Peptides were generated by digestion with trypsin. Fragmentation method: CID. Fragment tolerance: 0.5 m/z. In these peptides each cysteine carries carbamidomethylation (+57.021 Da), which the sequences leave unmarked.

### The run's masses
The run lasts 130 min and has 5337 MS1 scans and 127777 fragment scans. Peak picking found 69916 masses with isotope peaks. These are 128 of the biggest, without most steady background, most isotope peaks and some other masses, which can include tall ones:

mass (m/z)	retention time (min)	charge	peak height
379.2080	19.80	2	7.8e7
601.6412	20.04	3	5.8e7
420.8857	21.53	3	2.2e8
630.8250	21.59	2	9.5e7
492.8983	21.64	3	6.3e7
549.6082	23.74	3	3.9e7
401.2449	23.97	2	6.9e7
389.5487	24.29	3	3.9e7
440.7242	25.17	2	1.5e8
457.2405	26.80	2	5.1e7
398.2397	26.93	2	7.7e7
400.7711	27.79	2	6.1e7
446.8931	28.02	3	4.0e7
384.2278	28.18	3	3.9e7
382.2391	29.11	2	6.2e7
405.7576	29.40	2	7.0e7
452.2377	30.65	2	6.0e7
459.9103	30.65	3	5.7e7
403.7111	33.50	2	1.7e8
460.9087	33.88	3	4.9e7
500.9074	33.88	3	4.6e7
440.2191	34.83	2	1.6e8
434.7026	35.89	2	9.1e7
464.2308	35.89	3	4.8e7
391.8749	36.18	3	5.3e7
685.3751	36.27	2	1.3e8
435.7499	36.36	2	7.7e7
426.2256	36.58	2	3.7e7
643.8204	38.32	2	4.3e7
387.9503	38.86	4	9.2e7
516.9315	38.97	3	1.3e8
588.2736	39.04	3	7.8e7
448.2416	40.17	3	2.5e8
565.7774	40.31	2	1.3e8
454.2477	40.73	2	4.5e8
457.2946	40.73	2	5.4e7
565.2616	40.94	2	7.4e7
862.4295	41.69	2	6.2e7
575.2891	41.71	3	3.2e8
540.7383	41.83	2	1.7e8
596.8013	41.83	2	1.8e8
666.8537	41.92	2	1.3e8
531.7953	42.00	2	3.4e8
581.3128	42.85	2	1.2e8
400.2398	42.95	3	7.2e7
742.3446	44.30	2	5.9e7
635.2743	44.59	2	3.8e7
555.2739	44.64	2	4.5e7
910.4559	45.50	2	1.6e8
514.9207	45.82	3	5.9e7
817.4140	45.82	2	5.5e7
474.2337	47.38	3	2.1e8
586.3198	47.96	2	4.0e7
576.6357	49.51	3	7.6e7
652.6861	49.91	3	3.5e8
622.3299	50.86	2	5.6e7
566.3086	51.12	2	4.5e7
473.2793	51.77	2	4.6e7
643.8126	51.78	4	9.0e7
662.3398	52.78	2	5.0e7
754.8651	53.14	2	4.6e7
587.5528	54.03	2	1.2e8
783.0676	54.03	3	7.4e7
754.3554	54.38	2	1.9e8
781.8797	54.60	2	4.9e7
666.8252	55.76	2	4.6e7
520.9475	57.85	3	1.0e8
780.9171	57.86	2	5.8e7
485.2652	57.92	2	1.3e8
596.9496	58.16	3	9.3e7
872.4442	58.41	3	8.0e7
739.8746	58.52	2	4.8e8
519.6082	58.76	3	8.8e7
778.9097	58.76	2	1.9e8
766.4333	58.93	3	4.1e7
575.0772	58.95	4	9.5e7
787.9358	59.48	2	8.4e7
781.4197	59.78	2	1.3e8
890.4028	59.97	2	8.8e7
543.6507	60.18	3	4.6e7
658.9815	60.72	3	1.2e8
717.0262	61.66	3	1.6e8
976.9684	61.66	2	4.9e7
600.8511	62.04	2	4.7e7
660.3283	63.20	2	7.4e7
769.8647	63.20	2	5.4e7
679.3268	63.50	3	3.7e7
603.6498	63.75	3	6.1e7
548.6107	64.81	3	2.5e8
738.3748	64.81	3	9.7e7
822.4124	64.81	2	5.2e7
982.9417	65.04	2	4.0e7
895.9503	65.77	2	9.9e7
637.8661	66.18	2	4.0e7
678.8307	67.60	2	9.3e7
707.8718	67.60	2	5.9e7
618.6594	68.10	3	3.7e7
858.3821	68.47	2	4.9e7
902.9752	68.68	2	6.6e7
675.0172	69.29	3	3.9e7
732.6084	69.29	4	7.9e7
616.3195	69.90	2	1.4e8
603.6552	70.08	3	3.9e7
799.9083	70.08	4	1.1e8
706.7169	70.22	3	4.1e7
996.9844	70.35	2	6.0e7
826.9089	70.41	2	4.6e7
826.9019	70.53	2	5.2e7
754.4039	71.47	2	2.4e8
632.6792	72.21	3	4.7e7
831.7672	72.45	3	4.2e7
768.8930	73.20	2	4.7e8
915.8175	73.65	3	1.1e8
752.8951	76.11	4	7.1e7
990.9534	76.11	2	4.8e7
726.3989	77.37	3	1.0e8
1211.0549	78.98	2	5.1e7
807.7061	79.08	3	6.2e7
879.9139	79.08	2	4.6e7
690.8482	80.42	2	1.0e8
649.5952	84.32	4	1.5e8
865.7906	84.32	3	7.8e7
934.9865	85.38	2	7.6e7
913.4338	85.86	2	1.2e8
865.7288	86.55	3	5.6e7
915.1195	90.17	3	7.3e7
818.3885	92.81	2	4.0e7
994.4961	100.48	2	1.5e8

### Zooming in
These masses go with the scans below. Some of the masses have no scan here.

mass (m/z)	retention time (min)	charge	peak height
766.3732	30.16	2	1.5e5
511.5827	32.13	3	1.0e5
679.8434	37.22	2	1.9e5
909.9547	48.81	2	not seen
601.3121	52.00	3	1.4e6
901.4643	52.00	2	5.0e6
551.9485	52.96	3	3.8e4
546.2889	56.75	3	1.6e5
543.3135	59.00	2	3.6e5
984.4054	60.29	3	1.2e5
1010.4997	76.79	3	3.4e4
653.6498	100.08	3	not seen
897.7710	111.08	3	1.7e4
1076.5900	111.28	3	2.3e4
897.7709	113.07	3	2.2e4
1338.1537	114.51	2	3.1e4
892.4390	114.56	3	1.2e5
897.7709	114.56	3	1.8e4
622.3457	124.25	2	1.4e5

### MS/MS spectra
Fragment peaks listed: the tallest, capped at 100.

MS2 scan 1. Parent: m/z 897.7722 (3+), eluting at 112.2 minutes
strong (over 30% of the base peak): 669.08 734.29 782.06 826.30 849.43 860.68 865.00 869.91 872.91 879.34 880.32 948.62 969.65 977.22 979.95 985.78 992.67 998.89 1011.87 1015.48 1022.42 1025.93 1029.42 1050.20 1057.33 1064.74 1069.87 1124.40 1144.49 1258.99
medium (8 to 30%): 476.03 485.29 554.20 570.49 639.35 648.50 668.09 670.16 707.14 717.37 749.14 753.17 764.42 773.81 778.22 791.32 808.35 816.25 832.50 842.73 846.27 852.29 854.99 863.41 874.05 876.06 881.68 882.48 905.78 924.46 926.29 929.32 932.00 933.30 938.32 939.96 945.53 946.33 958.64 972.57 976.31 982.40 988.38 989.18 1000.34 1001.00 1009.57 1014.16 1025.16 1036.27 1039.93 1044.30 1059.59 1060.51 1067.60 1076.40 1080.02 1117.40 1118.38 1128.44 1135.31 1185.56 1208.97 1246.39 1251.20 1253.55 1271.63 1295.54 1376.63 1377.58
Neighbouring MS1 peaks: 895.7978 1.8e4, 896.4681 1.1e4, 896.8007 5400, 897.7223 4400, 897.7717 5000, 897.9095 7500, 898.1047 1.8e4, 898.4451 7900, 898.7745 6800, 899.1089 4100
Peak identities: 554.20 y(4), 669.08 y(5), 929.32 y(7), 1000.34 y(8), 1128.44 y(9), 1376.63 y(11), 1117.40 b(11), 1011.87 b(19)^2, 1069.87 b(20)^2, 1258.99 b(23)^2, 764.42 y(6)-H2O, 670.16 y(5) isotope, 1118.38 b(11) isotope
Rank 1: IMTM(+15.99)VDPNAAGVVTFQAFIDFMTR 55%; else IM(+15.99)TMVDPNAAGVVTFQAFIDFMTR 40%
The site of the modification is ambiguous.

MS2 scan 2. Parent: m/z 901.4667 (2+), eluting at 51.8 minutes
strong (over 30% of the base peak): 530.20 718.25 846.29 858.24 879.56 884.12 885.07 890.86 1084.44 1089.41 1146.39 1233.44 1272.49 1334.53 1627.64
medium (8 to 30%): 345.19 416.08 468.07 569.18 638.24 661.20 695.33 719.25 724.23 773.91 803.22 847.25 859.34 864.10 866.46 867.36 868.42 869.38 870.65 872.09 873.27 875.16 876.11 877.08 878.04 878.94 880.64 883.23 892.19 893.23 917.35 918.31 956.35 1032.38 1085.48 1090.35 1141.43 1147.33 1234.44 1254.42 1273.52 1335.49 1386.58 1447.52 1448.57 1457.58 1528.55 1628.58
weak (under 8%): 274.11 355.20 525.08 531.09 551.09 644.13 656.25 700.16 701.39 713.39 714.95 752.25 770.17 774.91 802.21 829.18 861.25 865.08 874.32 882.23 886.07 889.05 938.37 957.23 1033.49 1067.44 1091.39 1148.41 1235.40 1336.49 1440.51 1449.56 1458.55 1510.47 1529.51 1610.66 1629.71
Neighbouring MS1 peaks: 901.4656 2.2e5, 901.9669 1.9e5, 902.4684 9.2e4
Peak identities: 274.11 y(2), 345.19 y(3), 416.08 y(4), 530.20 y(5), 661.20 y(6), 718.25 y(7), 846.29 y(8), 917.35 y(9), 1032.38 y(10), 1089.41 y(11), 1146.39 y(12), 1233.44 y(13), 1334.53 y(14), 1447.52 y(15), 724.23 y(15)^2, 773.91 y(16)^2, 355.20 b(4), 468.07 b(5), 569.18 b(6), 656.25 b(7), 713.39 b(8), 956.35 b(11), 1084.44 b(12), 1141.43 b(13), 1272.49 b(14), 1386.58 b(15), 1457.58 b(16), 1528.55 b(17), 1627.64 b(18), 644.13 y(6)-NH3, 700.16 y(7)-H2O, 829.18 y(8)-NH3, 551.09 b(6)-H2O, 638.24 b(7)-H2O, 695.33 b(8)-H2O, 752.25 b(9)-H2O, 938.37 b(11)-H2O, 1067.44 b(12)-NH3, 1254.42 b(14)-H2O, 1440.51 b(16)-NH3, 1610.66 b(18)-NH3, 892.19 p-H2O^2, 531.09 y(5) isotope, 719.25 y(7) isotope, 847.25 y(8) isotope, 918.31 y(9) isotope, 957.23 b(11) isotope, 1033.49 y(10) isotope, 1085.48 b(12) isotope, 1090.35 y(11) isotope, 1147.33 y(12) isotope, 1234.44 y(13) isotope, 1273.52 b(14) isotope, 1335.49 y(14) isotope, 1448.57 y(15) isotope, 1458.55 b(16) isotope, 1529.51 b(17) isotope, 1628.58 b(18) isotope
Rank 1: AIAVLTSGGDAQGMNAAVR 99%

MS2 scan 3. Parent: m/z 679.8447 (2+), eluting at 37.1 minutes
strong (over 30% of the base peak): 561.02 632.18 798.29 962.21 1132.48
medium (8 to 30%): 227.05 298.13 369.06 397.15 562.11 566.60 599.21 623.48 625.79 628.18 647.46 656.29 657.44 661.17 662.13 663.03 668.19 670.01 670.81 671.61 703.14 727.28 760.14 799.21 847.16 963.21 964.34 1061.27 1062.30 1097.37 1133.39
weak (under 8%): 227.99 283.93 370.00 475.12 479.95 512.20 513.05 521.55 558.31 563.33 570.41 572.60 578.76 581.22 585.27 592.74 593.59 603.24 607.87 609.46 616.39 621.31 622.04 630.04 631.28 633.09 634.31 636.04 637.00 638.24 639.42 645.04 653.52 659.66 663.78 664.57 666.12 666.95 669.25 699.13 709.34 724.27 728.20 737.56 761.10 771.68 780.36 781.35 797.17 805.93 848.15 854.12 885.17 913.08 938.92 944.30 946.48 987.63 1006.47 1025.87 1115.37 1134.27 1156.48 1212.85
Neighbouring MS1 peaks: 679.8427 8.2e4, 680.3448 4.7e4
Peak identities: 561.02 y(5), 632.18 y(6), 703.14 y(7), 760.14 y(8), 847.16 y(9), 962.21 y(10), 1061.27 y(11), 1132.48 y(12), 566.60 y(12)^2, 623.48 y(13)^2, 227.05 b(2), 298.13 b(3), 397.15 b(4), 512.20 b(5), 599.21 b(6), 656.29 b(7), 727.28 b(8), 798.29 b(9), 1097.37 b(12), 944.30 y(10)-H2O, 1115.37 y(12)-NH3, 581.22 b(6)-H2O, 638.24 b(7)-H2O, 780.36 b(9)-H2O, 369.06 a(4), 628.18 a(7), 562.11 y(5) isotope, 633.09 y(6) isotope, 728.20 b(8) isotope, 761.10 y(8) isotope, 799.21 b(9) isotope, 848.15 y(9) isotope, 963.21 y(10) isotope, 1062.30 y(11) isotope, 1133.39 y(12) isotope
Rank 1: LLAVDSGAAPSDDK 99%

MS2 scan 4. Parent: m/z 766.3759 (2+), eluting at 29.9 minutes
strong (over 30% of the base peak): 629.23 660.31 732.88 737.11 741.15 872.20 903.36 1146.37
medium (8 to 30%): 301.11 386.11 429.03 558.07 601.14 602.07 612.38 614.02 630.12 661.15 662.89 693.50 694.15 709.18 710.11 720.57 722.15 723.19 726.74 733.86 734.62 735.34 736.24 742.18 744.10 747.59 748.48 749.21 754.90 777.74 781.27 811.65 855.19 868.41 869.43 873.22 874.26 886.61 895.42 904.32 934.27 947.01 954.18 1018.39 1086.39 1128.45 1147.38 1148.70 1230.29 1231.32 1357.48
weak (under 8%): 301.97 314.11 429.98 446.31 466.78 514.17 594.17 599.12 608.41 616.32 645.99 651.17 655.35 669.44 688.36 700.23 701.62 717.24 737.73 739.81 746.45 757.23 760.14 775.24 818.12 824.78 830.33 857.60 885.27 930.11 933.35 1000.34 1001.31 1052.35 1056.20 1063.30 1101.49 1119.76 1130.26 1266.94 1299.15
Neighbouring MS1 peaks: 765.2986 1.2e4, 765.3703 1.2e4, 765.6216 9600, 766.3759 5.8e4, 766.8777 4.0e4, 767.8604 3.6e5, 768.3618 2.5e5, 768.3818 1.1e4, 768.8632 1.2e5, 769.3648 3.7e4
Peak identities: 446.31 y(4), 660.31 y(6), 775.24 y(7), 903.36 y(8), 1018.39 y(9), 1146.37 y(10), 688.36 y(12)^2, 386.11 b(3), 514.17 b(4), 629.23 b(5), 872.20 b(7), 1086.39 b(9), 1357.48 b(12), 1000.34 y(9)-H2O, 1001.31 y(9)-NH3, 1128.45 y(10)-H2O, 855.19 b(7)-NH3, 601.14 a(5), 630.12 b(5) isotope, 661.15 y(6) isotope, 873.22 b(7) isotope, 904.32 y(8) isotope, 1147.38 y(10) isotope
Rank 1: RNDQDQDTITGLR 99%

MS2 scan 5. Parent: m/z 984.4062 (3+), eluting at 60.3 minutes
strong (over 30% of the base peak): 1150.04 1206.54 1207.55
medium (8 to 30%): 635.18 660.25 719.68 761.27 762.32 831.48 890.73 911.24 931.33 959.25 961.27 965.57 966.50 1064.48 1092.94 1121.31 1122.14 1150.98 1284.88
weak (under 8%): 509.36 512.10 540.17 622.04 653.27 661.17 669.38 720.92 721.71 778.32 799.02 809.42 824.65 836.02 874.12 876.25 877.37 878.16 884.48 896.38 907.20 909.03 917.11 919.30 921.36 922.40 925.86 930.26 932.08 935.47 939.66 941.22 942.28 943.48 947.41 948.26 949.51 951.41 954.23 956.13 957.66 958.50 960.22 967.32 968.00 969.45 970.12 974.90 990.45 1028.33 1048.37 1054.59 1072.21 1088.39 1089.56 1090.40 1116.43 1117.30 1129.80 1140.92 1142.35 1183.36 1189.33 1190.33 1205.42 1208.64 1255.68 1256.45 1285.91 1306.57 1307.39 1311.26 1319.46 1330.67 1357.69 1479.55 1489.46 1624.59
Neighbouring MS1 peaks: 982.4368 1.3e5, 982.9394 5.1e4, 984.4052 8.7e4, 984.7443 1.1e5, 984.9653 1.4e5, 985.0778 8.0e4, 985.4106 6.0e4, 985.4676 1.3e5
Peak identities: 669.38 y(6), 896.38 y(9), 1116.43 y(11), 1064.48 y(20)^2, 1092.94 y(21)^2, 1121.31 y(22)^2, 1150.04 y(23)^2, 1206.54 y(24)^2, 1284.88 y(26)^2, 911.24 y(27)^3, 540.17 b(5), 653.27 b(6), 635.18 b(6)-H2O, 969.45 b(10)-H2O, 1117.30 y(11) isotope
Rank 1: YGYGVLGGGYGCGCGYGHGYGGLGCGYGR 90%

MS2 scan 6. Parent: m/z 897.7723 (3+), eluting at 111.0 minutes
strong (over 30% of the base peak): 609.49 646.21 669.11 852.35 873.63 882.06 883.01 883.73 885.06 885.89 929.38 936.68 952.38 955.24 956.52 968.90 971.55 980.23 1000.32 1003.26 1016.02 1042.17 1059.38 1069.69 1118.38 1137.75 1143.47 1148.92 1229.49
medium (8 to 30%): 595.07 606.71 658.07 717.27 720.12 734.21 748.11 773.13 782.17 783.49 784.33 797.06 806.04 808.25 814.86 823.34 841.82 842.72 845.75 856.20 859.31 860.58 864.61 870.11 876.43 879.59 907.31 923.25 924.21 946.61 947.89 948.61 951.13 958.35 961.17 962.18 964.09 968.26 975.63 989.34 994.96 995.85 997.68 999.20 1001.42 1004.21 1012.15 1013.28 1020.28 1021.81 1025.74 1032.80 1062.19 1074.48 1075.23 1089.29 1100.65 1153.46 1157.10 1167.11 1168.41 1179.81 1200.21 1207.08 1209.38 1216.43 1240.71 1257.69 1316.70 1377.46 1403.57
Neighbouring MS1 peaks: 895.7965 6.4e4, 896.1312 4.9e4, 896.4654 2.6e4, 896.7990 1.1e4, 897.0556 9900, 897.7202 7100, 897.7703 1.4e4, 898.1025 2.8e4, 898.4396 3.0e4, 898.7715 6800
Peak identities: 669.11 y(5), 782.17 y(6), 929.38 y(7), 1000.32 y(8), 852.35 y(15)^2, 989.34 b(9), 1216.43 b(12), 882.06 b(17)^2, 955.24 b(18)^2, 1012.15 b(19)^2, 1069.69 b(20)^2, 1143.47 b(21)^2, 1001.42 y(8) isotope
Rank 1: IMTM(+15.99)VDPNAAGVVTFQAFIDFMTR 55%; else IM(+15.99)TMVDPNAAGVVTFQAFIDFMTR 35%
The site of the modification is ambiguous.

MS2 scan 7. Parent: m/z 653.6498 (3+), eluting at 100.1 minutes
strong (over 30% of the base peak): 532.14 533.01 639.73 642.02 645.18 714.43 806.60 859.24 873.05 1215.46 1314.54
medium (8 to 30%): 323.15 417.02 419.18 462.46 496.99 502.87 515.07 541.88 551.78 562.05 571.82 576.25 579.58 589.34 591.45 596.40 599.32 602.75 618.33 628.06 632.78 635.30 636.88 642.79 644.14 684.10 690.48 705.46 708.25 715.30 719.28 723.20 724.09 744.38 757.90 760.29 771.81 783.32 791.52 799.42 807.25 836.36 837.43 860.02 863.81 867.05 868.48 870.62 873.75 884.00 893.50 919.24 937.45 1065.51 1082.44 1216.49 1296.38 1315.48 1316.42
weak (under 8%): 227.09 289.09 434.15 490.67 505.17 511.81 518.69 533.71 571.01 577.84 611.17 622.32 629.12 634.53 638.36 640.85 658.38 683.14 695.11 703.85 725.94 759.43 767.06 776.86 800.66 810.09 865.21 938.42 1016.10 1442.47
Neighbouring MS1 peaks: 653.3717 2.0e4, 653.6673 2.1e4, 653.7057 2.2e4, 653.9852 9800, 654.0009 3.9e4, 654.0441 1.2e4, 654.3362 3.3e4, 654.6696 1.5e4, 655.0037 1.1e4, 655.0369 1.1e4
Peak identities: 579.58 y(4), 502.87 y(9)^2, 576.25 y(10)^2, 799.42 y(14)^2, 708.25 b(7), 807.25 b(8), 571.01 b(11)^2, 642.02 b(13)^2, 690.48 b(14)^2, 771.81 b(15)^2, 658.38 y(5)-H2O, 725.94 y(13)-H2O^2, 632.78 b(13)-H2O^2
Rank 1: SSDAEM(+15.99)AVFGEAAPYLRK as its M+1 isotope 50%

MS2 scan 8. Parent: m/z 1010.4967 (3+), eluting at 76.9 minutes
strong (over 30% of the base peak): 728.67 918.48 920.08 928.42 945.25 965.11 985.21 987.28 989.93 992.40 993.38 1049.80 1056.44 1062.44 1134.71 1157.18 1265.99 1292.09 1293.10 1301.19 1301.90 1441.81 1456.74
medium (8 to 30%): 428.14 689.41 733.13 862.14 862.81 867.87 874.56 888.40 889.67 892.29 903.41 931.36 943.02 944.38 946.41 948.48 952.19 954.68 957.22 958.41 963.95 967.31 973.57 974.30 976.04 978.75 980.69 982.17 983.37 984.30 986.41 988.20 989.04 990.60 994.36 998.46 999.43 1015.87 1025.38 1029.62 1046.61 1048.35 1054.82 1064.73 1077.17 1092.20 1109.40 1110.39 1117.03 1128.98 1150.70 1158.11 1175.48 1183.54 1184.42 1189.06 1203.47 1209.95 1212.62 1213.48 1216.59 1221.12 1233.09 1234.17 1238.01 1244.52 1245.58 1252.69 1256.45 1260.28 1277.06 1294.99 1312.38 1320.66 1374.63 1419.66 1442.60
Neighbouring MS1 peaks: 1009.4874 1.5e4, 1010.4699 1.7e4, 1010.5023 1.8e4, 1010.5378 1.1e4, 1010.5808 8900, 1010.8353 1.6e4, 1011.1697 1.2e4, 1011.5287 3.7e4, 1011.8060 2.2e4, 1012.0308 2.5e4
Peak identities: 999.43 y(10), 1056.44 y(11), 1048.35 b(9), 987.28 b(17)^2, 1015.87 b(18)^2, 1265.99 b(23)^2, 1441.81 b(27)^2, 944.38 b(8)-NH3, 1183.54 a(10), 428.14 y(4) or b(4), 1292.09 b(24)-H2O^2 or y(24)-H2O^2, 1301.19 y(24)^2 or b(24)^2
Rank 1: SKIVEYLQSYDEITAMTGDGVNDAPALK as its M+1 isotope 35%; else SKIVEYLQ(+0.98)SYDEITAMTGDGVNDAPALK 35%
Either deamidation, or the instrument picked a heavier isotope.

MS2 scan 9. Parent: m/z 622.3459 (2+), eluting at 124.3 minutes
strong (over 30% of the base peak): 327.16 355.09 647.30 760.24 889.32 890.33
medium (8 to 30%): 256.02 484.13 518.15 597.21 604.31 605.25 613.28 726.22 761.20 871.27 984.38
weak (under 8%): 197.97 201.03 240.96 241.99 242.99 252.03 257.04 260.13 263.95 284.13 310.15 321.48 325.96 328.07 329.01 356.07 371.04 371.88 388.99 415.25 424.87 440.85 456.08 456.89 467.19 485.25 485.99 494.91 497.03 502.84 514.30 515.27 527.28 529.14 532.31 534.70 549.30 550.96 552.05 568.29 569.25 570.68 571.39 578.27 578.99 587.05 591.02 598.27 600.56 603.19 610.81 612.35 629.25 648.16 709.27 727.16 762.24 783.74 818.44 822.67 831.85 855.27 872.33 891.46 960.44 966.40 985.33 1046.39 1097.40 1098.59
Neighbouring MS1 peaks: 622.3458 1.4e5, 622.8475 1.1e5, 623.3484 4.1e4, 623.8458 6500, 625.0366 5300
Peak identities: 260.13 y(2), 388.99 y(3), 518.15 y(4), 647.30 y(5), 760.24 y(6), 484.13 b(5), 597.21 b(6), 726.22 b(7), 855.27 b(8), 984.38 b(9), 371.04 y(3)-H2O, 629.25 y(5)-H2O, 569.25 a(6), 613.28 p-H2O^2, 485.25 b(5) isotope, 598.27 b(6) isotope, 648.16 y(5) isotope, 727.16 b(7) isotope, 761.20 y(6) isotope, 985.33 b(9) isotope
Rank 1: KNAAVIEEELK 95%

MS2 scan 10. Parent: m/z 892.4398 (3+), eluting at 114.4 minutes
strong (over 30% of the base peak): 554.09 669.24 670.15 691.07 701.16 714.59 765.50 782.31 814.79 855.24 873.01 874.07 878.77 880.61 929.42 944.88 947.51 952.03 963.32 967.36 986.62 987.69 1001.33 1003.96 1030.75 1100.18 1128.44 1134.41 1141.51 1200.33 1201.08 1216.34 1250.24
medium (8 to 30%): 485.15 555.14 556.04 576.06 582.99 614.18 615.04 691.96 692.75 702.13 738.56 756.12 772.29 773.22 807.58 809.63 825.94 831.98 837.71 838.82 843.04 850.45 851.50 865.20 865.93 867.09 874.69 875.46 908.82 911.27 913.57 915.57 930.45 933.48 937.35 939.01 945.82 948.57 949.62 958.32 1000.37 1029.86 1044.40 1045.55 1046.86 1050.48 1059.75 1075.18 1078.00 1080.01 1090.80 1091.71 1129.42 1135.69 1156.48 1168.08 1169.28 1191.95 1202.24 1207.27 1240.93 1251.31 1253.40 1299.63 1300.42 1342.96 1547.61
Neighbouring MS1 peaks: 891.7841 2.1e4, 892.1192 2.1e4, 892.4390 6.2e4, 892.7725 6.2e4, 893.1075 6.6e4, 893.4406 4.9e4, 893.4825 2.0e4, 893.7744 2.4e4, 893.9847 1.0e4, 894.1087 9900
Peak identities: 554.09 y(4), 669.24 y(5), 782.31 y(6), 929.42 y(7), 1000.37 y(8), 1128.44 y(9), 738.56 y(12)^2, 944.88 y(17)^2, 1050.48 y(19)^2, 1100.18 y(20)^2, 1216.34 y(22)^2, 576.06 b(5), 691.07 b(6), 1044.40 b(10), 1299.63 b(13), 701.16 b(14)^2, 1547.61 b(15), 874.07 b(17)^2, 947.51 b(18)^2, 1003.96 b(19)^2, 911.27 y(7)-H2O, 1200.33 b(12) or b(22)^2, 555.14 y(4) isotope, 670.15 y(5) isotope, 691.96 b(6) isotope, 930.45 y(7) isotope, 1045.55 b(10) isotope, 1129.42 y(9) isotope
Rank 1: IMTMVDPNAAGVVTFQAFIDFMTR 99%

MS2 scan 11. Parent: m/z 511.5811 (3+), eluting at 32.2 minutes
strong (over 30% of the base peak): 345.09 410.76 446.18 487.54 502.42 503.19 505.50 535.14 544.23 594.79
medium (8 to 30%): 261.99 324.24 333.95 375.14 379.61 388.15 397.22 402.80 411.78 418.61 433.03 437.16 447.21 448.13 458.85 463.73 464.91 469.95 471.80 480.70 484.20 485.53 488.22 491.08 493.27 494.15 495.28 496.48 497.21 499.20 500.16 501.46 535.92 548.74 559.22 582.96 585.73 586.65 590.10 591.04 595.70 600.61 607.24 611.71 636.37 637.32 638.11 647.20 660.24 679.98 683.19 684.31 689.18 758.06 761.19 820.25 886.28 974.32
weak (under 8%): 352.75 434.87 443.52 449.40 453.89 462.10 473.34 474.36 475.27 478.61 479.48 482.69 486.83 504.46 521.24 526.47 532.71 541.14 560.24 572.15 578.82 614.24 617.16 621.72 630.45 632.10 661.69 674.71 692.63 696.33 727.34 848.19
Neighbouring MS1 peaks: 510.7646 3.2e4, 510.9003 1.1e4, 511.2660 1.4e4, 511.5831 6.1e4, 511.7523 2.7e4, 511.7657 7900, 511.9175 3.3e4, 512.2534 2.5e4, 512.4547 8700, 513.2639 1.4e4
Peak identities: 345.09 y(3), 446.18 y(4), 559.22 y(5), 660.24 y(6), 388.15 y(7)^2, 758.06 b(6), 437.16 b(7)^2, 974.32 b(8), 487.54 b(8)^2, 544.23 b(9)^2, 594.79 b(10)^2, 535.14 b(9)-H2O^2, 679.98 b(12)^2 or y(12)-H2O^2, 505.50 p-H2O^3, 447.21 y(4) isotope, 560.24 y(5) isotope
Rank 1: RN(+0.98)DQDQDTITGLR 50%; else RNDQ(+0.98)DQDTITGLR 30%; else RNDQDQ(+0.98)DTITGLR 20%
The site of the modification is ambiguous.

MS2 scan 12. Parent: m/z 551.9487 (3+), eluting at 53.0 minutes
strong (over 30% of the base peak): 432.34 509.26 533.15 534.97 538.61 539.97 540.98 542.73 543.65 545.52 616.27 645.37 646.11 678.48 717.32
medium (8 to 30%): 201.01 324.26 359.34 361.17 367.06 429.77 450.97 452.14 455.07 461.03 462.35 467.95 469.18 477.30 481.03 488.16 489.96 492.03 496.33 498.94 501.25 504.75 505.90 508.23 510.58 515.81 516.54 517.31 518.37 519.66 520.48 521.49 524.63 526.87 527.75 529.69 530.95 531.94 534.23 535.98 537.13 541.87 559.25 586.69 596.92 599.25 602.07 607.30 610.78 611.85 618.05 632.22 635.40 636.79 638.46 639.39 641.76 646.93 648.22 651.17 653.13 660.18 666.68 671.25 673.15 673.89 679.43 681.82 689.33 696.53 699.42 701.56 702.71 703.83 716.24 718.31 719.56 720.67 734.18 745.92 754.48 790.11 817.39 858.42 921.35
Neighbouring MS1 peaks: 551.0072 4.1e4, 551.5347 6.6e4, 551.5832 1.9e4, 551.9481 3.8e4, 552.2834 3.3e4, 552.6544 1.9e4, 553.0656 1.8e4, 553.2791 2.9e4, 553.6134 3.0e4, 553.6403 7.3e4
Peak identities: 361.17 y(3), 432.34 y(4), 545.52 y(5), 616.27 y(6), 717.32 y(7), 359.34 y(7)^2, 611.85 b(11)^2, 754.48 b(14)^2, 718.31 y(7) isotope
Rank 1: YAHM(+15.99)VN(+0.98)GFTALALTK 80%

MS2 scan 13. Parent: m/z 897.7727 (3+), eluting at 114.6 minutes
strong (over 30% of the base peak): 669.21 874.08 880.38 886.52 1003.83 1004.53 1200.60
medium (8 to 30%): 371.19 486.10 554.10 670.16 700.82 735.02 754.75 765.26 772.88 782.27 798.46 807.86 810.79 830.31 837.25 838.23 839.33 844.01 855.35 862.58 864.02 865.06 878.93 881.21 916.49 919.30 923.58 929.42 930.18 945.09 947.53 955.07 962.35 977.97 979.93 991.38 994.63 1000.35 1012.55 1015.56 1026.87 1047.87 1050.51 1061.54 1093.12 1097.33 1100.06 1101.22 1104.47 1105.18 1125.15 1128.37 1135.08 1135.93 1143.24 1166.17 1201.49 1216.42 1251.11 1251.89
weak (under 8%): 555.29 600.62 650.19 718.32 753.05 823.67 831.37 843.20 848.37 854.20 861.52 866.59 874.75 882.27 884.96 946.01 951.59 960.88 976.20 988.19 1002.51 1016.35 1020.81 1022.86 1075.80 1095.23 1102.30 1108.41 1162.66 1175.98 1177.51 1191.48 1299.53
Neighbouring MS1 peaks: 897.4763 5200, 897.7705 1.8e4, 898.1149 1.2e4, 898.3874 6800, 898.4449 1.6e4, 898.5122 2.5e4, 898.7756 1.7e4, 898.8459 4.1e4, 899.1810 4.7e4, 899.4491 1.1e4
Compared with scan 10, the neutral mass is about 16.00 Da heavier. Shared peaks include that scan's b(13), b(14)^2, b(17)^2, b(18)^2 and b(19)^2. Shifted by that mass: that scan's y(6) to 798.46.
Peak identities: 798.46 y(6), 1200.60 b(12), 1299.53 b(13), 700.82 b(14)^2, 874.08 b(17)^2, 947.53 b(18)^2, 1003.83 b(19)^2, 1061.54 b(20)^2, 1135.08 b(21)^2, 886.52 y(16)-H2O^2, 1201.49 b(12) isotope
Rank 1: IMTMVDPNAAGVVTFQAFIDFM(+15.99)TR 60%; else IMTM(+15.99)VDPNAAGVVTFQAFIDFMTR 15%; else IM(+15.99)TMVDPNAAGVVTFQAFIDFMTR 15%
The site of the modification is ambiguous.

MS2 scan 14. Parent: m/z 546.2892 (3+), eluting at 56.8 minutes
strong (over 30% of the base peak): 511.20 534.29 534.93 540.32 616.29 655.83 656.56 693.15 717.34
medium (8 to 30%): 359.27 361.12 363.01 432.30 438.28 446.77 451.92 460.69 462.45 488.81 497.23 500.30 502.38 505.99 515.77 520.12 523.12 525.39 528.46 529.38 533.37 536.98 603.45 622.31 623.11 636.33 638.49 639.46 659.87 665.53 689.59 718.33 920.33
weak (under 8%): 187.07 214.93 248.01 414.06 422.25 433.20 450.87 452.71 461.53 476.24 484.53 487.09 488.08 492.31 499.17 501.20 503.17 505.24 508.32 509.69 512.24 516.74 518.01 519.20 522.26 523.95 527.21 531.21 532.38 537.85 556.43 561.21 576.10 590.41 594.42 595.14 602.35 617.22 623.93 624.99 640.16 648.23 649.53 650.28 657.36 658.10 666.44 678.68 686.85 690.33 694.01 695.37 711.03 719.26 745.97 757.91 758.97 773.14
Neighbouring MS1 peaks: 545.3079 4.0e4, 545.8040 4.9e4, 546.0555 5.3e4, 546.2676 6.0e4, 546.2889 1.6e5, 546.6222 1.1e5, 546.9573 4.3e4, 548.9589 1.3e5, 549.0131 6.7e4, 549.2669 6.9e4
Peak identities: 248.01 y(2), 361.12 y(3), 432.30 y(4), 616.29 y(6), 717.34 y(7), 359.27 y(7)^2, 773.14 b(7), 920.33 b(8), 460.69 b(8)^2, 511.20 b(9)^2, 603.45 b(11)^2, 502.38 b(9)-H2O^2, 540.32 p-H2O^3, 433.20 y(4) isotope, 617.22 y(6) isotope, 718.33 y(7) isotope
Rank 1: YAHMVNGFTALALTK 99%

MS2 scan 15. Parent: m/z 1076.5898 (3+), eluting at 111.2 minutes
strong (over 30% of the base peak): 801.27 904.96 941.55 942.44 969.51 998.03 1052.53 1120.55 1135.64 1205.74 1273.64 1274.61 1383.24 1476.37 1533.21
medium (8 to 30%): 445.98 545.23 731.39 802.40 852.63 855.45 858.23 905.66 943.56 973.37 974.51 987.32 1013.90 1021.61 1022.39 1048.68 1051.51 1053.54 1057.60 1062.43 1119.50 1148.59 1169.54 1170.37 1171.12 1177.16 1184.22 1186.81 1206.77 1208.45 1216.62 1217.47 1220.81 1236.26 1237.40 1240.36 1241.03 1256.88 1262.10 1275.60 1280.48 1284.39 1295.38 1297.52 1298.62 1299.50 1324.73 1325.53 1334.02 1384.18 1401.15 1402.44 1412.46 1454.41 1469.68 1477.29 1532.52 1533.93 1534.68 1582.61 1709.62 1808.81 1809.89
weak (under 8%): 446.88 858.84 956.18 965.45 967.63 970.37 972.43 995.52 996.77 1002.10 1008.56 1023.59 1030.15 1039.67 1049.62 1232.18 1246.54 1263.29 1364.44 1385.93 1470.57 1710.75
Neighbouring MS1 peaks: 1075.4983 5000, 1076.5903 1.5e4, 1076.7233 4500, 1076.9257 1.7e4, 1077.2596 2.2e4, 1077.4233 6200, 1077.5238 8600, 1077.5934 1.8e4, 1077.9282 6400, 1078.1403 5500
Peak identities: nothing assigned
Rank 1: unidentified

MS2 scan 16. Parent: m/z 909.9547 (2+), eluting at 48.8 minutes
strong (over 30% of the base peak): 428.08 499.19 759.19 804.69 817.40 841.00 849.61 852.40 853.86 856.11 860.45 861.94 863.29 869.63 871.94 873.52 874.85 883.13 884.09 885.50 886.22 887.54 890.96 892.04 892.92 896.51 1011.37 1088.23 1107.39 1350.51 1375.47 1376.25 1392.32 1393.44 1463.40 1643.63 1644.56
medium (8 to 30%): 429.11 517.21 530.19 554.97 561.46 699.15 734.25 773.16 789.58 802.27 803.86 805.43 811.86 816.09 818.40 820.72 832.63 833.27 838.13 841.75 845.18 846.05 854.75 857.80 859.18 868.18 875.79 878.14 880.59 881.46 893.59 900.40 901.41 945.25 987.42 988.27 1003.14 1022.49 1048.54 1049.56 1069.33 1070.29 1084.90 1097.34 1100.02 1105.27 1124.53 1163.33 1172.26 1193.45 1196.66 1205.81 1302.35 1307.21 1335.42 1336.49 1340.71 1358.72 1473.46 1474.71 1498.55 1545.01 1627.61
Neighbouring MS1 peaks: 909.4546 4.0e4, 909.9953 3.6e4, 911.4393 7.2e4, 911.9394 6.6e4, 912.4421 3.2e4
Peak identities: 530.19 y(5), 734.25 y(7), 863.29 y(8), 1163.33 y(12), 885.50 b(10), 1474.71 b(16), 1124.53 b(13)-H2O, 1627.61 b(18)-NH3
Rank 1: AIAVLTSGGDAQ(+0.98)GM(+15.99)NAAVR 30%; else NAYEESLDHLETLKR as its M+1 isotope 10%

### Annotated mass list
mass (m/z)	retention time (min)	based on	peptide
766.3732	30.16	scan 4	RNDQDQDTITGLR
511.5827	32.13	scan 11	RN(+0.98)DQDQDTITGLR (site uncertain)
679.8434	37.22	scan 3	LLAVDSGAAPSDDK
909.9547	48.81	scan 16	AIAVLTSGGDAQ(+0.98)GM(+15.99)NAAVR (only a guess)
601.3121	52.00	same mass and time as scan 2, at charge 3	AIAVLTSGGDAQGMNAAVR
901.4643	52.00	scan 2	AIAVLTSGGDAQGMNAAVR
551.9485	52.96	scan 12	YAHM(+15.99)VN(+0.98)GFTALALTK (uncertain)
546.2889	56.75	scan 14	YAHMVNGFTALALTK
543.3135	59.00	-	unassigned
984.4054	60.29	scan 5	YGYGVLGGGYGCGCGYGHGYGGLGCGYGR
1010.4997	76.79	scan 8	SKIVEYLQSYDEITAMTGDGVNDAPALK as its M+1 isotope (only a guess)
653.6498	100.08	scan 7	SSDAEM(+15.99)AVFGEAAPYLRK as its M+1 isotope (uncertain)
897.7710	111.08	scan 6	IMTM(+15.99)VDPNAAGVVTFQAFIDFMTR (site uncertain)
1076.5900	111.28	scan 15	unassigned
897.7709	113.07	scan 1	IMTM(+15.99)VDPNAAGVVTFQAFIDFMTR (site uncertain)
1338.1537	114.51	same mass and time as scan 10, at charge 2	IMTMVDPNAAGVVTFQAFIDFMTR
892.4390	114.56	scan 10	IMTMVDPNAAGVVTFQAFIDFMTR
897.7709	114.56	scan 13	IMTMVDPNAAGVVTFQAFIDFM(+15.99)TR (site uncertain)
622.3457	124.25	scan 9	KNAAVIEEELK